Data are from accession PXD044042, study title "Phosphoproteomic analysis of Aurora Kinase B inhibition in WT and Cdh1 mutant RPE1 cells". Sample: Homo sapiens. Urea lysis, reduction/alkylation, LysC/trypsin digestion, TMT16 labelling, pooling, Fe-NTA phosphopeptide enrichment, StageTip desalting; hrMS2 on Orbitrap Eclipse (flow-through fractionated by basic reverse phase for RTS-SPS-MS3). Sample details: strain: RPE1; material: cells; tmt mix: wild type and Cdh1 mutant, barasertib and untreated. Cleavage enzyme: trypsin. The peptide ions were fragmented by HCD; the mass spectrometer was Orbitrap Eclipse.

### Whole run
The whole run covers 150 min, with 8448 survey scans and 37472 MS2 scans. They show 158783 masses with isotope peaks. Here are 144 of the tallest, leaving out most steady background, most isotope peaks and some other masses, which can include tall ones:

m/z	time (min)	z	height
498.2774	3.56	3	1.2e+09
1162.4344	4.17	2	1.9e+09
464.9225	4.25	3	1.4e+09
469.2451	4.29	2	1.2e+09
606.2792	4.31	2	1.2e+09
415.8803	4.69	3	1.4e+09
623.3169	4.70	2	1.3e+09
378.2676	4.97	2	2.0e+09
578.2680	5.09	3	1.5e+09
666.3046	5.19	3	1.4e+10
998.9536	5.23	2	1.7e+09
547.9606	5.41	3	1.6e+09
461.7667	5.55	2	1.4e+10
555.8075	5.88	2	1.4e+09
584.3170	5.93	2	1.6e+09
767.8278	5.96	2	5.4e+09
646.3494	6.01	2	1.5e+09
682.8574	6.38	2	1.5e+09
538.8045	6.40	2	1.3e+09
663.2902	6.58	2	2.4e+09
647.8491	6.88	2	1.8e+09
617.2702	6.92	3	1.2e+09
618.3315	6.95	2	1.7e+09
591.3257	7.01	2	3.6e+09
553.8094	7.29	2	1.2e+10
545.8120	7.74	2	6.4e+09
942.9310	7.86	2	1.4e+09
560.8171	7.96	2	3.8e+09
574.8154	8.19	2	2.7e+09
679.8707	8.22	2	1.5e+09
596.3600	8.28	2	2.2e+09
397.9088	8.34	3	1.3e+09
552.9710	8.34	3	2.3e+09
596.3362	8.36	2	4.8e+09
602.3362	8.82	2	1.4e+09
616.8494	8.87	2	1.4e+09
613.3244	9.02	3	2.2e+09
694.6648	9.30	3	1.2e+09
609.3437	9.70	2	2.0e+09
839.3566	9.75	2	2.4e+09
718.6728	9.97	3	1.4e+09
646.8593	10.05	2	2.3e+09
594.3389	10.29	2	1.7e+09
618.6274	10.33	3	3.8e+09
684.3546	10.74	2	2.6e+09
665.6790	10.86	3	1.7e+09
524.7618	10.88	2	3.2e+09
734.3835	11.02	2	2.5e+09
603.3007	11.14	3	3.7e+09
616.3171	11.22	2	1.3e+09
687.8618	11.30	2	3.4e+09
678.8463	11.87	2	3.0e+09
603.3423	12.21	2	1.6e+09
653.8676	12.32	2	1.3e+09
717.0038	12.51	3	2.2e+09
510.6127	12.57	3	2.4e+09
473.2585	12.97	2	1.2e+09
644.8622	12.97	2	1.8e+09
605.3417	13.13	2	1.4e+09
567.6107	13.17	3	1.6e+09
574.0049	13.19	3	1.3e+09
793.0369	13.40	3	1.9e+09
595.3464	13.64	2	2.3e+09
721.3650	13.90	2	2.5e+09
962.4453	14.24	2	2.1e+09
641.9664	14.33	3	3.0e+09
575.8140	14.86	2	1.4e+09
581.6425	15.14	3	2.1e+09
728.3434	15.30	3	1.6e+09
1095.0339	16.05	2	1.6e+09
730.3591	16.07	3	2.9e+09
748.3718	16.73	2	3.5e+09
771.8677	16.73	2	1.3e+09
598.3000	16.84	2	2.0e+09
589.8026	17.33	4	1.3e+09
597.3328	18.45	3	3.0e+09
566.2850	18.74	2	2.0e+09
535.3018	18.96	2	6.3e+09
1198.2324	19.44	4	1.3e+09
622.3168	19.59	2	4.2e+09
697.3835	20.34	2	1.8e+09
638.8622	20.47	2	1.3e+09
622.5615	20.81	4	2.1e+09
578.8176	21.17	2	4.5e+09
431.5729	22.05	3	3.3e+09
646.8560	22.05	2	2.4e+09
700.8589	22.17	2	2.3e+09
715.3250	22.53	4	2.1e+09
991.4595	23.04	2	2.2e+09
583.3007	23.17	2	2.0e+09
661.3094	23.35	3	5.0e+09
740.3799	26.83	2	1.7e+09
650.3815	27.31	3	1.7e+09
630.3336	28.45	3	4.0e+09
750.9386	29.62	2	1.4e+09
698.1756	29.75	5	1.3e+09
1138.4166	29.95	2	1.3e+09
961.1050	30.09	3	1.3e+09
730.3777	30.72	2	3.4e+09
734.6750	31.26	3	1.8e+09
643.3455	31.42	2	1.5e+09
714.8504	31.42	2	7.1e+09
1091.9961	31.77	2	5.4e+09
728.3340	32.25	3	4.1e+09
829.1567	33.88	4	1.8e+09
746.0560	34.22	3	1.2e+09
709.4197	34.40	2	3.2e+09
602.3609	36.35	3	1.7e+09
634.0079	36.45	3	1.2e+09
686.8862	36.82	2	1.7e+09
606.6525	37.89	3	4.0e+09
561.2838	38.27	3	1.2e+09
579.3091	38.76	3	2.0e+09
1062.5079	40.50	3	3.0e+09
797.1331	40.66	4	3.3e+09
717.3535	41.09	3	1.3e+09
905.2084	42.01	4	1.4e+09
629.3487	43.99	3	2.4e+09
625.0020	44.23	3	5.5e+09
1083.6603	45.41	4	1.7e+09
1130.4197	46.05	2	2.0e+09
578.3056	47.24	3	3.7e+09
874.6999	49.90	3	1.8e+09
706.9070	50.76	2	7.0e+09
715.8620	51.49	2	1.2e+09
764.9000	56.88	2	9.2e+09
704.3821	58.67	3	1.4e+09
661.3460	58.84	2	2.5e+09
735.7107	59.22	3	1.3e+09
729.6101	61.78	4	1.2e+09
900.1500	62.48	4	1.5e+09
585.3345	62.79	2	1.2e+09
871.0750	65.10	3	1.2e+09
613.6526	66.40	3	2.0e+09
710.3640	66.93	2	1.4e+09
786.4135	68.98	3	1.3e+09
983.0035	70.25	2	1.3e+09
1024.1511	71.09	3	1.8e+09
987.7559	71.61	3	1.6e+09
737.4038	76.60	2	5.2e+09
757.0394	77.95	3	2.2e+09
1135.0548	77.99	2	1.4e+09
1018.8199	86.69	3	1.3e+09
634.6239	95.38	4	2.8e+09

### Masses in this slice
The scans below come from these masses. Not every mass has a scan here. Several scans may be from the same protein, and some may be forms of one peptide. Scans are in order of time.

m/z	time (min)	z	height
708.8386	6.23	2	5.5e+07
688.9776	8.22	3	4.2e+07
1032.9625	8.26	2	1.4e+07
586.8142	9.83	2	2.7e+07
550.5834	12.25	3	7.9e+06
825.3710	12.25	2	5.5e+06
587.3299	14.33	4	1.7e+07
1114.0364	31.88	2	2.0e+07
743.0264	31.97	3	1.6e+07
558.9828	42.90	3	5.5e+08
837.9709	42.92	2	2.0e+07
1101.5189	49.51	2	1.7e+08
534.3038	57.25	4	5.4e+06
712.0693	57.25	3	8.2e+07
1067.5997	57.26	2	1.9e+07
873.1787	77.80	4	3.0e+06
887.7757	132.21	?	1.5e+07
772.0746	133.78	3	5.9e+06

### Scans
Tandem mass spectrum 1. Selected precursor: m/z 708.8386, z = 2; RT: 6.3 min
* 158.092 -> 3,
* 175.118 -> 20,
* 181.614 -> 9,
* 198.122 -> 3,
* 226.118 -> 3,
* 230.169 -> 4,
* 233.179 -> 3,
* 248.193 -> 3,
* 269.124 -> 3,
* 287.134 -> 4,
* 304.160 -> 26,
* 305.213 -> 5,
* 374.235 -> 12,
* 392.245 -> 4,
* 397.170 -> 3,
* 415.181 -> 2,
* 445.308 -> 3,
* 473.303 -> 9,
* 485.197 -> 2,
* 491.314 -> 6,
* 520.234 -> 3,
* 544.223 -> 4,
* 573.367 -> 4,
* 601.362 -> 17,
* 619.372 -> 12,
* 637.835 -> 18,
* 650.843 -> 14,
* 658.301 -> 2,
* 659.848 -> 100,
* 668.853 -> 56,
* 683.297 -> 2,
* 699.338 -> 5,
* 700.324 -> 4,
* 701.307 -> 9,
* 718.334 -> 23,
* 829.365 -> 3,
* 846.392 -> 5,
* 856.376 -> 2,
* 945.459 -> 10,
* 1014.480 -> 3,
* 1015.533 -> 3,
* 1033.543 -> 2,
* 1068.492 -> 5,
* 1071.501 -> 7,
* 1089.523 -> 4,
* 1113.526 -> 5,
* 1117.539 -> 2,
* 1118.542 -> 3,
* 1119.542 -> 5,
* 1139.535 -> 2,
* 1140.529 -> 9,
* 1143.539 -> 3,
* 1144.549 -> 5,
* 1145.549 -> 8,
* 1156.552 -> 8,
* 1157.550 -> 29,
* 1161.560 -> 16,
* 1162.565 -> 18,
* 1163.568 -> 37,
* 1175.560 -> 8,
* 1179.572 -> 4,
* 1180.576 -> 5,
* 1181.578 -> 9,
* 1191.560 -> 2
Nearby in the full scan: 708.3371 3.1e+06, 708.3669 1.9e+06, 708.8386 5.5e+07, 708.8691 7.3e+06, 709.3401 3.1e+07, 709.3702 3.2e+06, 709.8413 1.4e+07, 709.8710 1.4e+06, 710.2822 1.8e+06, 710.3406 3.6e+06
Interpretation: (tmtpro)-S(ph)VQPTSEER - 99%
Source protein: Septin-9 (SEPTIN9, Q9UHD8)
Ion assignments: 158.09 y1-17; 175.12 y1; 198.12 internal QP-28; 226.12 internal QP; 287.13 y2-17; 304.16 y2; 305.21 intact tag; 415.18 internal PTSE; 473.30 b2-98; 520.23 y4; 544.22 internal PTSEE; 601.36 b3-98; 659.85 precursor-98(2+); 699.34 b3; 700.32 precursor-17(2+); 701.31 y6-17; 718.33 y6; 829.37 y7-17; 846.39 y7; 945.46 y8; 1015.53 b7-98

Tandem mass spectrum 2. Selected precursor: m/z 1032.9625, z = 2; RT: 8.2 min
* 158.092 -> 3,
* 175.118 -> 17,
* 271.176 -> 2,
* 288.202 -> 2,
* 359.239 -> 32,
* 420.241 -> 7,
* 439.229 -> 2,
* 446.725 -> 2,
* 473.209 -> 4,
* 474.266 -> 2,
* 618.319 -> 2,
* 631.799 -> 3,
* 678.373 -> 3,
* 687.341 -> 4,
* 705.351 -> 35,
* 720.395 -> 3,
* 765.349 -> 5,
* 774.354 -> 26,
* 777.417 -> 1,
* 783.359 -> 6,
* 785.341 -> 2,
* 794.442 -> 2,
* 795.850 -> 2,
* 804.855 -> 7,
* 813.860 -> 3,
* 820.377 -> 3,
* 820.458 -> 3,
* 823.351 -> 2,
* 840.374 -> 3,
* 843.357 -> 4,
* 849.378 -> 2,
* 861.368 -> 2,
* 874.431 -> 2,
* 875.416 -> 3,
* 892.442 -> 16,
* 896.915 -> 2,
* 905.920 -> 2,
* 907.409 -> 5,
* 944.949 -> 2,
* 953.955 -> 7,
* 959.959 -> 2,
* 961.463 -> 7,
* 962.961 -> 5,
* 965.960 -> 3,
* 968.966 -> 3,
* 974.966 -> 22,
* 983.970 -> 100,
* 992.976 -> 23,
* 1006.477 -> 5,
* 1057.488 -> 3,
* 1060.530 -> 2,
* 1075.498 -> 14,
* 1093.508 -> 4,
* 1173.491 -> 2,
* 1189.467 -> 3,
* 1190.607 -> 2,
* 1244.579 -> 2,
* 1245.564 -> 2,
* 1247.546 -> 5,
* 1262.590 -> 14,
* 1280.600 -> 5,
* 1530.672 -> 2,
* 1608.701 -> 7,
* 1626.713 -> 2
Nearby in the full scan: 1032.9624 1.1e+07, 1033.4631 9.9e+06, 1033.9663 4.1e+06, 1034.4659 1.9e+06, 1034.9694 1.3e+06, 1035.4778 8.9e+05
Interpretation: (tmtpro)-DSGRGDS(ph)VSDSGSDALR - 99%
Source protein: Programmed cell death protein 4 (PDCD4, Q53EL6)
Ion assignments: 158.09 y1-17; 175.12 y1; 271.18 y2-17; 288.20 y2; 359.24 y3; 420.24 b1; 474.27 y4; 618.32 y6; 631.80 b10-98(2+); 687.34 y7-18; 705.35 y7; 720.40 b4; 774.35 y16-98(2+); 777.42 b5; 804.86 b14-98(2+); 820.38 y8; 840.37 b15-98(2+); 874.43 b6-18; 875.42 b6-17; 892.44 b6; 896.92 b16-98(2+); 907.41 y9; 961.46 b7-98; 983.97 precursor-98(2+); 1006.48 y10; 1060.53 b8-98; 1075.50 y11-98; 1247.55 y13-98; 1262.59 b10-98; 1608.70 b14-98

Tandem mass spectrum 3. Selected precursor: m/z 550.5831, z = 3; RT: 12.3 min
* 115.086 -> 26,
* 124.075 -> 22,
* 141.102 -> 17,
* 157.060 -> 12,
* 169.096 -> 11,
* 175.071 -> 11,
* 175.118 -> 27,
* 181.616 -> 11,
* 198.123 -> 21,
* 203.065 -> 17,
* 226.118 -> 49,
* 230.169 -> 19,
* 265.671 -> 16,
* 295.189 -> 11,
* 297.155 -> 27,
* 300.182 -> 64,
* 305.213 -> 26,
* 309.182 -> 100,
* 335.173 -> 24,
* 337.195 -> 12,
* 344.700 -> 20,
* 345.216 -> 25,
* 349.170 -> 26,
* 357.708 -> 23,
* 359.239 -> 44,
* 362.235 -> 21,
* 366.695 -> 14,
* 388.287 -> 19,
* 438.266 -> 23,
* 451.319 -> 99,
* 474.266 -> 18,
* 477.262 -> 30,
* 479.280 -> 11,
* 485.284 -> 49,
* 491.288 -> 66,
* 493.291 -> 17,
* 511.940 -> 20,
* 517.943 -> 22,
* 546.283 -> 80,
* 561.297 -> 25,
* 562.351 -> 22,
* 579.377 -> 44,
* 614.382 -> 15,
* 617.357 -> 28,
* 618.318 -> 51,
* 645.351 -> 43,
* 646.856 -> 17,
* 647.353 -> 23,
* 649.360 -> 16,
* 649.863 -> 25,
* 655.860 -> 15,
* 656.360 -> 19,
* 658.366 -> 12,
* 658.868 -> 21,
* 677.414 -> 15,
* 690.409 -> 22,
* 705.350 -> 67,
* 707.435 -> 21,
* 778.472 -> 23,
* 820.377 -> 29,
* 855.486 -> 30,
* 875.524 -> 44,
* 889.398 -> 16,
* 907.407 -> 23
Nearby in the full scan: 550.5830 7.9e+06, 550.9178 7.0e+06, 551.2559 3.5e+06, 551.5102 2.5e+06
Compared with scan 2, the neutral mass is about 415.18 Da lighter. Recurring here: scan 2's y1, y3, y4, y6, y7, y8 and y9. Shifted by that mass: that scan's b5 to 362.24 (b1 here), b6 to 477.26 (b2 here).
Interpretation: (tmtpro)-GDS(ph)VSDSGSDALR - 99%
Source protein: Programmed cell death protein 4 (PDCD4, Q53EL6)
Ion assignments: 175.12 y1; 305.21 intact tag; 359.24 y3; 362.24 b1; 474.27 y4; 477.26 b2; 546.28 b3-98; 561.30 y5; 618.32 y6; 645.35 b4-98; 705.35 y7; 820.38 y8; 889.40 y9-18; 907.41 y9

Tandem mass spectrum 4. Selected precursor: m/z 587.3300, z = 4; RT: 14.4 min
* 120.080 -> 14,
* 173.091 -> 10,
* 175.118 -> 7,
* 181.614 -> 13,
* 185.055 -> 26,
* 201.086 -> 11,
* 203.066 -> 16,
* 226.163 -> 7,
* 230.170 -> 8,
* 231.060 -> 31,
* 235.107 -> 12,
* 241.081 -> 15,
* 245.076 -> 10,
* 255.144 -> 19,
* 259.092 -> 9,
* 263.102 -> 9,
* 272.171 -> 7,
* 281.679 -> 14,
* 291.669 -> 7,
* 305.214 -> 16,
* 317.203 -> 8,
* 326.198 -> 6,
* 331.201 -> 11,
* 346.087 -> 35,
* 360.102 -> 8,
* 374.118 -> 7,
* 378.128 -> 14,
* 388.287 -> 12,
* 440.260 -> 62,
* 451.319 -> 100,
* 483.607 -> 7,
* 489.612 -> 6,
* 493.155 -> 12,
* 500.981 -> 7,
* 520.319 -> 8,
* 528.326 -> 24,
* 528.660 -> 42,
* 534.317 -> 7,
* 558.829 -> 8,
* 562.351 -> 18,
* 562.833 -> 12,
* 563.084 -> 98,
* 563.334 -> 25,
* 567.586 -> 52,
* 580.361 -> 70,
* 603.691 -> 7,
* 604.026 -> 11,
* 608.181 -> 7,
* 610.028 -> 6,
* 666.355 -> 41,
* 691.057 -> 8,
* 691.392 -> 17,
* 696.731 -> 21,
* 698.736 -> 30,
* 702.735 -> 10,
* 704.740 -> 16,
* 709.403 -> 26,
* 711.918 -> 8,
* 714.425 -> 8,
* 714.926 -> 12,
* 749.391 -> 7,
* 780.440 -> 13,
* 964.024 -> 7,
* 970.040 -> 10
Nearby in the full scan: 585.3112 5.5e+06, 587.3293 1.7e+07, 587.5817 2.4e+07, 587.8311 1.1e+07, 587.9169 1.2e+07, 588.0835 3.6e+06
Interpretation: (tmtpro)-RAEVLGHK(tmtpro)T(ph)PEPAPR - 90%
Source protein: Septin-9 (SEPTIN9, Q9UHD8)
Ion assignments: 175.12 y1; 255.14 y2-17; 272.17 y2; 305.21 intact tag; 331.20 b3(2+); 440.26 y4; 534.32 b7(2+); 562.83 precursor-98(4+); 666.36 y6; 749.39 y7-98

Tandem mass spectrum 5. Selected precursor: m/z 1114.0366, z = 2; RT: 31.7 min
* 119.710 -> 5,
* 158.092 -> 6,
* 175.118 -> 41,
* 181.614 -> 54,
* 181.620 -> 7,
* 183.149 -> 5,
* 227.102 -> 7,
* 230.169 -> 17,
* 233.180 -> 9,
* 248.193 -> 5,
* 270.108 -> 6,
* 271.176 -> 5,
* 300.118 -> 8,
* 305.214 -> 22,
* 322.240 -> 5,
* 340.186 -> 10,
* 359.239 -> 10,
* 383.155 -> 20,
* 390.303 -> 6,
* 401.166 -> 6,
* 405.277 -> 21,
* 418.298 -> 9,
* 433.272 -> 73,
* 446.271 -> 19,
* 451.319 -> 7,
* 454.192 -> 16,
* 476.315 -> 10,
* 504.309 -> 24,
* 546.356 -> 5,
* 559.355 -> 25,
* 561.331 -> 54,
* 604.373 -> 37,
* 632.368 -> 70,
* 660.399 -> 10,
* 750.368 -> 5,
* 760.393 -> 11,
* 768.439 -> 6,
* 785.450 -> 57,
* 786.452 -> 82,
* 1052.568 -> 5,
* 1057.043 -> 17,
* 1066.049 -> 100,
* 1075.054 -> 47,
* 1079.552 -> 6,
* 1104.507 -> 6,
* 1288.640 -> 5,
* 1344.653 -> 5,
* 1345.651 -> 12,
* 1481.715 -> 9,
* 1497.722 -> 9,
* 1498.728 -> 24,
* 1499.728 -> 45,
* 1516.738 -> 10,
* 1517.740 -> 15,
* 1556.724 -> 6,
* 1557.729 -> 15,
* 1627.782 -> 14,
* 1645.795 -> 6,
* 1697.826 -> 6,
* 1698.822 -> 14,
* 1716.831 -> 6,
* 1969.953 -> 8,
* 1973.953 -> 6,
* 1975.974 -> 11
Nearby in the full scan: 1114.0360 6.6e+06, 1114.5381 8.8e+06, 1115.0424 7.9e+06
Interpretation: (tmtpro)-QAGAPGGSSGSGGS(ph)PELSALR - 55%; or (tmtpro)-QAGAPGGS(ph)SGSGGSPELSALR - 20%; or (tmtpro)-QAGAPGGSS(ph)GSGGSPELSALR - 15%; or (tmtpro)-QAGAPGGSSGS(ph)GGSPELSALR - 10%
Positional isomers that this scan does not fully resolve.
Source protein: Angiomotin-like protein 2 (AMOTL2, Q9Y2J4)
Ion assignments (first sequence): 158.09 y1-17; 175.12 y1; 227.10 internal PE; 271.18 y2-17; 305.21 intact tag; 340.19 internal PEL; 359.24 y3; 405.28 a1; 433.27 b1; 446.27 y4; 476.32 a2; 504.31 b2; 559.36 y5; 561.33 b3; 604.37 a4; 632.37 b4; 785.45 y7; 1344.65 b14-98; 1497.72 y17-98

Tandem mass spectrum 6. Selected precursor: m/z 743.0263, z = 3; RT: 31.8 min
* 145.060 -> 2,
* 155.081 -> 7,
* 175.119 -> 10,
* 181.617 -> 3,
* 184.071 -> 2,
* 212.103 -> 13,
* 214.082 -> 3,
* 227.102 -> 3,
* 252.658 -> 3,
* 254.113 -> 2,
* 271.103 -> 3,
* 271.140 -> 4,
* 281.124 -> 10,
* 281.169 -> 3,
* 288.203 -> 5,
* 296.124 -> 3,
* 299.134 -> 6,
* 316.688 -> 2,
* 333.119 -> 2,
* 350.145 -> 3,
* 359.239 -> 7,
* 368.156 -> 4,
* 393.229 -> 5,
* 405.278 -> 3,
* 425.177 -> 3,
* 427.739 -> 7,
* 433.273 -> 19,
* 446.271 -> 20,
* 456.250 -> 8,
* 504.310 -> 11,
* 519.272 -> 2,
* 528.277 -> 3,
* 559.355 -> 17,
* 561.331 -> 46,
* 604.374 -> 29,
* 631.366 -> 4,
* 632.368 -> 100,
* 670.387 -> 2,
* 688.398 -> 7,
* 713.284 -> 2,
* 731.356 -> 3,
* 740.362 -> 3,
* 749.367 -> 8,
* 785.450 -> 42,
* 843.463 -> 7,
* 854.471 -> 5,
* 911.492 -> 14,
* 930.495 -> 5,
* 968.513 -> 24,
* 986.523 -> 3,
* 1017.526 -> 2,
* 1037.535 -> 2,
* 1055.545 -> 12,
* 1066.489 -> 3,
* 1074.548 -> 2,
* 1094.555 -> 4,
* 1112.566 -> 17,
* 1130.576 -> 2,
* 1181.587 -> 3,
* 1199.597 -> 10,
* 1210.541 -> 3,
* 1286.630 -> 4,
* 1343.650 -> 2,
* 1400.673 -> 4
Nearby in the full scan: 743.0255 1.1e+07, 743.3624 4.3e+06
Interpretation: (tmtpro)-QAGAPGGSSGSGGS(ph)PELSALR - 99%
Source protein: Angiomotin-like protein 2 (AMOTL2, Q9Y2J4)
Ion assignments: 145.06 internal GS; 155.08 internal PG; 175.12 y1; 212.10 internal PGG; 227.10 internal PE; 288.20 y2; 299.13 internal PGGS; 359.24 y3; 393.23 y7(2+); 405.28 a1; 427.74 y8-98(2+); 433.27 b1; 446.27 y4; 456.25 y9-98(2+); 504.31 b2; 528.28 y11-98(2+); 559.36 y5; 561.33 b3; 604.37 a4; 632.37 b4; 670.39 y6-18; 688.40 y6; 749.37 y17-98(2+); 785.45 y7; 843.46 b7; 854.47 y8-98; 911.49 y9-98; 930.50 b8; 968.51 y10-98; 1017.53 b9; 1055.55 y11-98; 1066.49 y10; 1074.55 b10; 1112.57 y12-98; 1199.60 y13-98; 1210.54 y12; 1286.63 y14-98; 1343.65 y15-98; 1400.67 y16-98

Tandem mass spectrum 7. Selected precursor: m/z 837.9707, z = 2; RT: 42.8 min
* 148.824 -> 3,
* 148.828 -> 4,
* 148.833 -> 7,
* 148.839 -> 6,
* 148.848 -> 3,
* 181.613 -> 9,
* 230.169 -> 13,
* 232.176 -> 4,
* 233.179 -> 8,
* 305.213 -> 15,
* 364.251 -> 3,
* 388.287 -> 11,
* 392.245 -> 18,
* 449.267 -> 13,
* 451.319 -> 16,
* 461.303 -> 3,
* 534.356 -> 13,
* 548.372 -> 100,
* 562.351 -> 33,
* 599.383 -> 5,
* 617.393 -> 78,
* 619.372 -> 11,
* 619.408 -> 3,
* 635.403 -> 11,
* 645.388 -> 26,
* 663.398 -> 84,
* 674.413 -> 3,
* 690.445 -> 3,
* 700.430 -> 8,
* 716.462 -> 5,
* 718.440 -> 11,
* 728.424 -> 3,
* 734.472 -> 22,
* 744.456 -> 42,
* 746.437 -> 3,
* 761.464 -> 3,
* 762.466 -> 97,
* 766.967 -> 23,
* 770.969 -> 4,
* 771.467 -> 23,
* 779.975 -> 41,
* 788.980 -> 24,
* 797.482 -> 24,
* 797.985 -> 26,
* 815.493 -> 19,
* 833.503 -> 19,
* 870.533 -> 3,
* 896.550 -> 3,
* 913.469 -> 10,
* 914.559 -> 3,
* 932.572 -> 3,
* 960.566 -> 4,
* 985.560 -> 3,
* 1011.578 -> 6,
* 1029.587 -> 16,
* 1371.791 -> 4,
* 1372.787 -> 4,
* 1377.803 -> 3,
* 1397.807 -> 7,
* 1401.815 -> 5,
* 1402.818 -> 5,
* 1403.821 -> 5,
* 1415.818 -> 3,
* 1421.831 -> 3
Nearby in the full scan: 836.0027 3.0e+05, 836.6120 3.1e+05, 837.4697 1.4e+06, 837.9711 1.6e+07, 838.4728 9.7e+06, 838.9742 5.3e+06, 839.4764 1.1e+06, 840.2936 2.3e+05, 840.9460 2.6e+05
Interpretation: (tmtpro)-SGLTVPTS(ph)PK(tmtpro) - 90%; or (tmtpro)-SGLTVPT(ph)SPK(tmtpro) - 5%
Positional isomers that this scan does not fully resolve.
Source protein: Programmed cell death protein 4 (PDCD4, Q53EL6)
Ion assignments (first sequence): 305.21 intact tag; 364.25 a1; 392.25 b1; 449.27 b2; 451.32 y1; 534.36 a3; 548.37 y2; 562.35 b3; 617.39 y3-98; 635.40 a4; 645.39 b4-18; 663.40 b4; 718.44 y4-98; 734.47 a5; 744.46 b5-18; 762.47 b5; 788.98 precursor-98(2+); 815.49 y5-98; 913.47 y5; 914.56 y6-98; 932.57 a7; 960.57 b7; 1029.59 b8-98

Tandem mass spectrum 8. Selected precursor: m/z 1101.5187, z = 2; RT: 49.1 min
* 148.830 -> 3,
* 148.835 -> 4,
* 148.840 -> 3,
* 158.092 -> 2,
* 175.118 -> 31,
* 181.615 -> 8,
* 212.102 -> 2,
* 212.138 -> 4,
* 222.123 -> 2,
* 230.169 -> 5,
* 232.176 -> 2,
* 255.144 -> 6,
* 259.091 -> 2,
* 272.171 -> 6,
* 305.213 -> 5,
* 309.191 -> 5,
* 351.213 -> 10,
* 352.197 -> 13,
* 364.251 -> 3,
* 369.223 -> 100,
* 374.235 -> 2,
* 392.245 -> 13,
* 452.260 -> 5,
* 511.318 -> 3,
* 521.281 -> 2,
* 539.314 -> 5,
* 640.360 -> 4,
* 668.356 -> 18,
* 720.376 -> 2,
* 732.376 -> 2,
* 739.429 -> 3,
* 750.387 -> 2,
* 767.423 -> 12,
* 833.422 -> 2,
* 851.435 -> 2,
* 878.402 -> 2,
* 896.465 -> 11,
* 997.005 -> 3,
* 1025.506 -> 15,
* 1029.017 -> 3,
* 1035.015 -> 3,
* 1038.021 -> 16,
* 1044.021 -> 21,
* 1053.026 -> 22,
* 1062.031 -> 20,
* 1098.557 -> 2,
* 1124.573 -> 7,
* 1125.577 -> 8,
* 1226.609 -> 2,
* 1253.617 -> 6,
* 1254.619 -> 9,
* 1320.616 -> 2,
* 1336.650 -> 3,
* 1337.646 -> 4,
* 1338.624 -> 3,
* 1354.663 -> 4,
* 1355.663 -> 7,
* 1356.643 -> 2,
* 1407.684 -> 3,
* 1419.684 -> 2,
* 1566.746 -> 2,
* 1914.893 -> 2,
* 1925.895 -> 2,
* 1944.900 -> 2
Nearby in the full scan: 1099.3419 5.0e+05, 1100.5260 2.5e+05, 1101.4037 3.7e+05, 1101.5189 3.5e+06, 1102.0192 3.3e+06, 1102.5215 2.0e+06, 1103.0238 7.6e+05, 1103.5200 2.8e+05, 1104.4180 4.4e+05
Interpretation: (tmtpro)-SFEVEEVETPNST(ph)PPR - 95%
Source protein: Septin-9 (SEPTIN9, Q9UHD8)
Ion assignments: 158.09 y1-17; 175.12 y1; 212.10 internal PN; 255.14 y2-17; 259.09 internal EE; 272.17 y2; 305.21 intact tag; 351.21 y3-18; 352.20 y3-17; 364.25 a1; 369.22 y3; 392.25 b1; 452.26 y4-98; 511.32 a2; 539.31 b2; 640.36 a3; 668.36 b3; 739.43 a4; 750.39 y7-98; 767.42 b4; 851.44 y8-98; 896.47 b5; 1025.51 b6; 1124.57 b7; 1125.58 b7+i; 1253.62 b8; 1254.62 b8+i; 1336.65 b9-18; 1337.65 b9-18+i; 1354.66 b9

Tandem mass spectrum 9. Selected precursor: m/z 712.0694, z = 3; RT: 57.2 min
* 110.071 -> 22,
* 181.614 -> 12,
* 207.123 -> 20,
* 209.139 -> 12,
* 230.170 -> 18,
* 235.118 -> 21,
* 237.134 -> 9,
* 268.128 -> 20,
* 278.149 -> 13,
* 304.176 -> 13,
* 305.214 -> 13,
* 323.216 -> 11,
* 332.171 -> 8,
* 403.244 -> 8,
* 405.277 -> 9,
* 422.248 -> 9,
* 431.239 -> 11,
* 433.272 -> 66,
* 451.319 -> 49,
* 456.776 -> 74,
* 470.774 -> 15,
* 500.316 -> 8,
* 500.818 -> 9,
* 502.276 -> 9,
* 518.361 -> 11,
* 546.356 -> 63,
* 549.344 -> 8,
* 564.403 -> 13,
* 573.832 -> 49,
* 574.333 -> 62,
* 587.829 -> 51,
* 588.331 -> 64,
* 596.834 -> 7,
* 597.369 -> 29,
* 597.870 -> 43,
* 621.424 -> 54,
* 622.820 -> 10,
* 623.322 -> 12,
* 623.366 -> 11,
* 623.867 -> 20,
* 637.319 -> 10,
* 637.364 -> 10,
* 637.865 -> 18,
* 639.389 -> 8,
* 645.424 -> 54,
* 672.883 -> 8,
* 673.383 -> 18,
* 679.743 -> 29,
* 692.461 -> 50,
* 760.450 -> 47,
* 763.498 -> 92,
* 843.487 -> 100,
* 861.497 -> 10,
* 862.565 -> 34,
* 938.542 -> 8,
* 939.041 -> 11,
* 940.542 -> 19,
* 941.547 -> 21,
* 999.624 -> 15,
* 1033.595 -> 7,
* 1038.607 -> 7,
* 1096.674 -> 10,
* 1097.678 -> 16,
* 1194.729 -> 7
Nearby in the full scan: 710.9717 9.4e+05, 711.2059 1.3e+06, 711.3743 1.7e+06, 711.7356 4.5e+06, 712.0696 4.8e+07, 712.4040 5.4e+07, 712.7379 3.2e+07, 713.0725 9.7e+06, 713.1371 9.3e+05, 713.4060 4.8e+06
Interpretation: (tmtpro)-QIVDT(ph)PPHVAAGLK(tmtpro) - 99%
Source protein: Splicing factor 45 (RBM17, Q96I25)
Ion assignments: 110.07 immonium H; 207.12 internal PH-28; 209.14 internal HV-28; 235.12 internal PH; 237.13 internal HV; 305.21 intact tag; 332.17 internal PPH; 405.28 a1; 431.24 internal PPHV; 433.27 b1; 451.32 y1; 500.32 y7(2+); 500.82 y7(2+)+i; 502.28 internal PPHVA; 518.36 a2; 546.36 b2; 564.40 y2; 587.83 b8-98(2+); 588.33 b8-98(2+)+i; 597.37 y9(2+); 621.42 y3; 637.36 b9-98(2+); 645.42 b3; 672.88 b10-98(2+); 692.46 y4; 760.45 b4; 763.50 y5; 843.49 b5-98; 862.57 y6; 940.54 b6-98; 941.55 b6-98+i; 999.62 y7; 1096.67 y8

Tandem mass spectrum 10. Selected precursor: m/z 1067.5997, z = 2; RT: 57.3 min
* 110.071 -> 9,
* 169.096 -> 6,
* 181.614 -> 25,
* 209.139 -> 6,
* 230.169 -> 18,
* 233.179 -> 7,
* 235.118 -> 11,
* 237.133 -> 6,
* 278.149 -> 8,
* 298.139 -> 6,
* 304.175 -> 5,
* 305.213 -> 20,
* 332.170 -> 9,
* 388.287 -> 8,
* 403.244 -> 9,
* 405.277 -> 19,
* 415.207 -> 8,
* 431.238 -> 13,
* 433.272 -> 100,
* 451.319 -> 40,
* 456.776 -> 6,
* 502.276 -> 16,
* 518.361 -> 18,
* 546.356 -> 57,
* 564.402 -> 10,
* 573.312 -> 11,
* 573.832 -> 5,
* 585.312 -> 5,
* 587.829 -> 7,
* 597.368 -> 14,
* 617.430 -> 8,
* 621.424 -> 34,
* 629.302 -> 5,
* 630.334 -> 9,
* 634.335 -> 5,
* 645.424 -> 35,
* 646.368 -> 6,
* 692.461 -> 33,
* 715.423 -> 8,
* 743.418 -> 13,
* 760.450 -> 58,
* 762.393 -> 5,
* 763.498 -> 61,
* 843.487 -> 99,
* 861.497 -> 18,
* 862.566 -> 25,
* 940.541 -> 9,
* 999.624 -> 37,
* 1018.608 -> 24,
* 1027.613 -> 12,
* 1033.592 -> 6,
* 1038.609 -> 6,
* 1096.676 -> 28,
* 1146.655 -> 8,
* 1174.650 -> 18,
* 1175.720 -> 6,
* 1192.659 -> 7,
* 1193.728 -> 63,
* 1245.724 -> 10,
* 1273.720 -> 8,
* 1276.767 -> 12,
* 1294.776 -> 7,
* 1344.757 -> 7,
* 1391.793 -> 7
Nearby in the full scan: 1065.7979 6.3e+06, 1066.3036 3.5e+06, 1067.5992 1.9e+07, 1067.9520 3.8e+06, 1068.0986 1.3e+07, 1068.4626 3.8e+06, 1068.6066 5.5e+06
Same neutral mass as scan 9, at another charge and at about the same time. Shared peaks include scan 9's y2, y3, y4, y5, y6, y7, y8 and y9(2+).
Interpretation: (tmtpro)-QIVDT(ph)PPHVAAGLK(tmtpro) - 99%
Source protein: Splicing factor 45 (RBM17, Q96I25)
Ion assignments: 110.07 immonium H; 209.14 internal HV-28; 235.12 internal PH; 237.13 internal HV; 305.21 intact tag; 332.17 internal PPH; 405.28 a1; 431.24 internal PPHV; 433.27 b1; 451.32 y1; 502.28 internal PPHVA; 518.36 a2; 546.36 b2; 564.40 y2; 573.31 internal PPHVAA; 587.83 b8-98(2+); 597.37 y9(2+); 617.43 a3; 621.42 y3; 645.42 b3; 692.46 y4; 743.42 b4-17; 760.45 b4; 763.50 y5; 843.49 b5-98; 862.57 y6; 940.54 b6-98; 999.62 y7; 1018.61 precursor-98(2+); 1096.68 y8; 1174.65 b8-98; 1193.73 y9; 1273.72 b9-98; 1276.77 y10-98; 1344.76 b10-98; 1391.79 y11-98

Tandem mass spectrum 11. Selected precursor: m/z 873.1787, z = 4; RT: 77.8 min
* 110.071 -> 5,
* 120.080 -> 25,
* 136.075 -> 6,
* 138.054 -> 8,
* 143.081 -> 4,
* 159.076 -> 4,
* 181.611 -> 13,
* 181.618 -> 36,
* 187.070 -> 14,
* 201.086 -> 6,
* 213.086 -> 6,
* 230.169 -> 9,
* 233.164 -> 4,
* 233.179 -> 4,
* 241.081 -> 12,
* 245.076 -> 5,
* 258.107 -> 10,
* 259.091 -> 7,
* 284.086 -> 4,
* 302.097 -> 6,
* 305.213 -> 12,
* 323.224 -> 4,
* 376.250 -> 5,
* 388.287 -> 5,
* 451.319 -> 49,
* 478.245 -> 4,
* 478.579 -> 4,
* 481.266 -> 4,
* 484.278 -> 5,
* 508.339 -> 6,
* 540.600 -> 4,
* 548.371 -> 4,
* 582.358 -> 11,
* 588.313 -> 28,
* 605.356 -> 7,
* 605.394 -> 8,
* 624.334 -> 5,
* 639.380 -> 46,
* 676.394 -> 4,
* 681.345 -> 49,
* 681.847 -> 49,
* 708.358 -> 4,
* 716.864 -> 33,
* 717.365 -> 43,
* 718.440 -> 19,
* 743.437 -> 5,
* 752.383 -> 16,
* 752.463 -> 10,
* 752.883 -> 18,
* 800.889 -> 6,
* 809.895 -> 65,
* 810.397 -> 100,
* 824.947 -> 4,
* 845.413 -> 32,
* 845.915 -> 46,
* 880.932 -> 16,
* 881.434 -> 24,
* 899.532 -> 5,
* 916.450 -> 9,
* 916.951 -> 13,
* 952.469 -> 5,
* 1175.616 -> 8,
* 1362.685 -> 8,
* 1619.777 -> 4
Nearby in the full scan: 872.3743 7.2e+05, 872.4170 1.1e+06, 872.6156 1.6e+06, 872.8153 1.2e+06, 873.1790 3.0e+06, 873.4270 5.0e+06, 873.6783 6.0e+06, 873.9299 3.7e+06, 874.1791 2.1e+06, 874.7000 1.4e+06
Interpretation: (tmtpro)-LREEEVDADAADAAAAEEEDGEFLGMK(tmtpro) - 99%
Source protein: Protein YIPF3 (YIPF3, Q9GZM5)
Ion assignments: 120.08 immonium F; 143.08 internal AA; 159.08 internal DA-28; 187.07 internal DA; 201.09 internal AE; 241.08 internal EE-18; 245.08 internal ED; 258.11 internal ADA; 259.09 internal EE; 302.10 internal DAD; 305.21 intact tag; 451.32 y1; 481.27 b5(2+); 582.36 y2; 588.31 b7(2+); 639.38 y3; 681.35 b9(2+); 681.85 b9(2+)+i; 716.86 b10(2+); 717.37 b10(2+)+i; 752.38 b11(2+); 752.46 y4; 752.88 b11(2+)+i; 800.89 b12-18(2+); 809.90 b12(2+); 810.40 b12(2+)+i; 845.41 b13(2+); 845.92 b13(2+)+i; 880.93 b14(2+); 881.43 b14(2+)+i; 899.53 y5; 916.45 b15(2+); 916.95 b15(2+)+i; 1175.62 b7

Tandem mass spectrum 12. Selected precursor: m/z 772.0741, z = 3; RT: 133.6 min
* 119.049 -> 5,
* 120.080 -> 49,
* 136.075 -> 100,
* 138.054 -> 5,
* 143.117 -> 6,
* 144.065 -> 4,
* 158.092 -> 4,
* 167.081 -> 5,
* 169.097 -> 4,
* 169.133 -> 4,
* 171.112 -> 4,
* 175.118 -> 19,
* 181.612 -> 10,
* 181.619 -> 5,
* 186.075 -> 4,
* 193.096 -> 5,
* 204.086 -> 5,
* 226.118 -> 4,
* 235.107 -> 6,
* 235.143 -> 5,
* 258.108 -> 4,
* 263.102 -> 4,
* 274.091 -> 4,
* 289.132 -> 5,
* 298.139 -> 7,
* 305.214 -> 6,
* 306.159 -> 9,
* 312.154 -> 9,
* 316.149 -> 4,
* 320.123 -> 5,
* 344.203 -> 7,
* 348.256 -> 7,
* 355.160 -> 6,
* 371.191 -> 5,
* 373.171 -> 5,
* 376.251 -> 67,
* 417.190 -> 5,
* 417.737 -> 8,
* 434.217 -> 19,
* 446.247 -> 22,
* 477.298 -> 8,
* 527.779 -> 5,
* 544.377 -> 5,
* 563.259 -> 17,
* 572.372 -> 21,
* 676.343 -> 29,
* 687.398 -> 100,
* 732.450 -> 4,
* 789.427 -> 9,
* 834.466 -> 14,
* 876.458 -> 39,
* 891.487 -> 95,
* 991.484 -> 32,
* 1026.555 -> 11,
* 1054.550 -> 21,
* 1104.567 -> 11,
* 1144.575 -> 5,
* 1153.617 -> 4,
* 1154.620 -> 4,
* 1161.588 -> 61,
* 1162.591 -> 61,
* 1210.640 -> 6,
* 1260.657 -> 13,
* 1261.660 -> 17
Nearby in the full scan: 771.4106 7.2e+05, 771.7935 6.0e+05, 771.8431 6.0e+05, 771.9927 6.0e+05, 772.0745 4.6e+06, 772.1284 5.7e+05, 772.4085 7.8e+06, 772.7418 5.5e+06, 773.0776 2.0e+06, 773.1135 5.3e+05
Interpretation: (tmtpro)-APVDFGYVGIDSILEQMR - 99%
Source protein: Septin-9 (SEPTIN9, Q9UHD8)
Ion assignments: 120.08 immonium F; 136.08 immonium Y; 143.12 internal GI-28; 158.09 y1-17; 171.11 internal GI; 175.12 y1; 235.11 internal DF-28; 258.11 internal EQ; 263.10 internal DF; 289.13 y2-17; 298.14 internal IDS-18; 305.21 intact tag; 306.16 y2; 312.15 internal PVD; 316.15 internal IDS; 320.12 internal DFG; 348.26 a1; 371.19 internal LEQ; 373.17 internal GIDS; 376.25 b1; 417.19 y3-17; 434.22 y3; 544.38 a3; 563.26 y4; 572.37 b3; 676.34 y5; 687.40 b4; 789.43 y6; 834.47 b5; 876.46 y7; 891.49 b6; 991.48 y8; 1026.56 a7; 1054.55 b7; 1104.57 y9; 1153.62 b8; 1154.62 b8+i; 1161.59 y10; 1162.59 y10+i; 1210.64 b9; 1260.66 y11; 1261.66 y11+i

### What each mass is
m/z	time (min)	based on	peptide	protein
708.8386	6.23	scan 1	(tmtpro)-S(ph)VQPTSEER	SEPTIN9
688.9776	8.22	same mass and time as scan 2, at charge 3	(tmtpro)-DSGRGDS(ph)VSDSGSDALR	PDCD4
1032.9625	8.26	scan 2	(tmtpro)-DSGRGDS(ph)VSDSGSDALR	PDCD4
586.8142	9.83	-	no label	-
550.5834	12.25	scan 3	(tmtpro)-GDS(ph)VSDSGSDALR	PDCD4
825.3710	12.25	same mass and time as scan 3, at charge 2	(tmtpro)-GDS(ph)VSDSGSDALR	PDCD4
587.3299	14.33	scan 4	(tmtpro)-RAEVLGHK(tmtpro)T(ph)PEPAPR	SEPTIN9
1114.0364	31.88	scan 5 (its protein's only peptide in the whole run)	(tmtpro)-QAGAPGGSSGSGGS(ph)PELSALR (site uncertain)	AMOTL2 (rests on one peptide)
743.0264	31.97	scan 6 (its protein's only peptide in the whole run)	(tmtpro)-QAGAPGGSSGSGGS(ph)PELSALR	AMOTL2 (rests on one peptide)
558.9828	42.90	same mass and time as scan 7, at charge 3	(tmtpro)-SGLTVPTS(ph)PK(tmtpro) (site uncertain)	PDCD4
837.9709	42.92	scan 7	(tmtpro)-SGLTVPTS(ph)PK(tmtpro) (site uncertain)	PDCD4
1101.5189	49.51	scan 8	(tmtpro)-SFEVEEVETPNST(ph)PPR	SEPTIN9
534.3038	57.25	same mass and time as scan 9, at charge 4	(tmtpro)-QIVDT(ph)PPHVAAGLK(tmtpro)	RBM17
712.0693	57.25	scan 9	(tmtpro)-QIVDT(ph)PPHVAAGLK(tmtpro)	RBM17
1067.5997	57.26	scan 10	(tmtpro)-QIVDT(ph)PPHVAAGLK(tmtpro)	RBM17
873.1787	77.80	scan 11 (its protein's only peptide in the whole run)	(tmtpro)-LREEEVDADAADAAAAEEEDGEFLGMK(tmtpro)	YIPF3 (rests on one peptide)
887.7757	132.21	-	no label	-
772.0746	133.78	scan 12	(tmtpro)-APVDFGYVGIDSILEQMR	SEPTIN9

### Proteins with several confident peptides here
- Scans 1, 4, 8 and 12: 4 peptides of Septin-9 (SEPTIN9, Q9UHD8). These scans cover residues 30-45, 134-148, 272-289 and 327-335 of its 586 residues.
- Scans 2, 3 and 7: 3 peptides of Programmed cell death protein 4 (PDCD4, Q53EL6). These scans cover residues 70-96 of its 469 residues.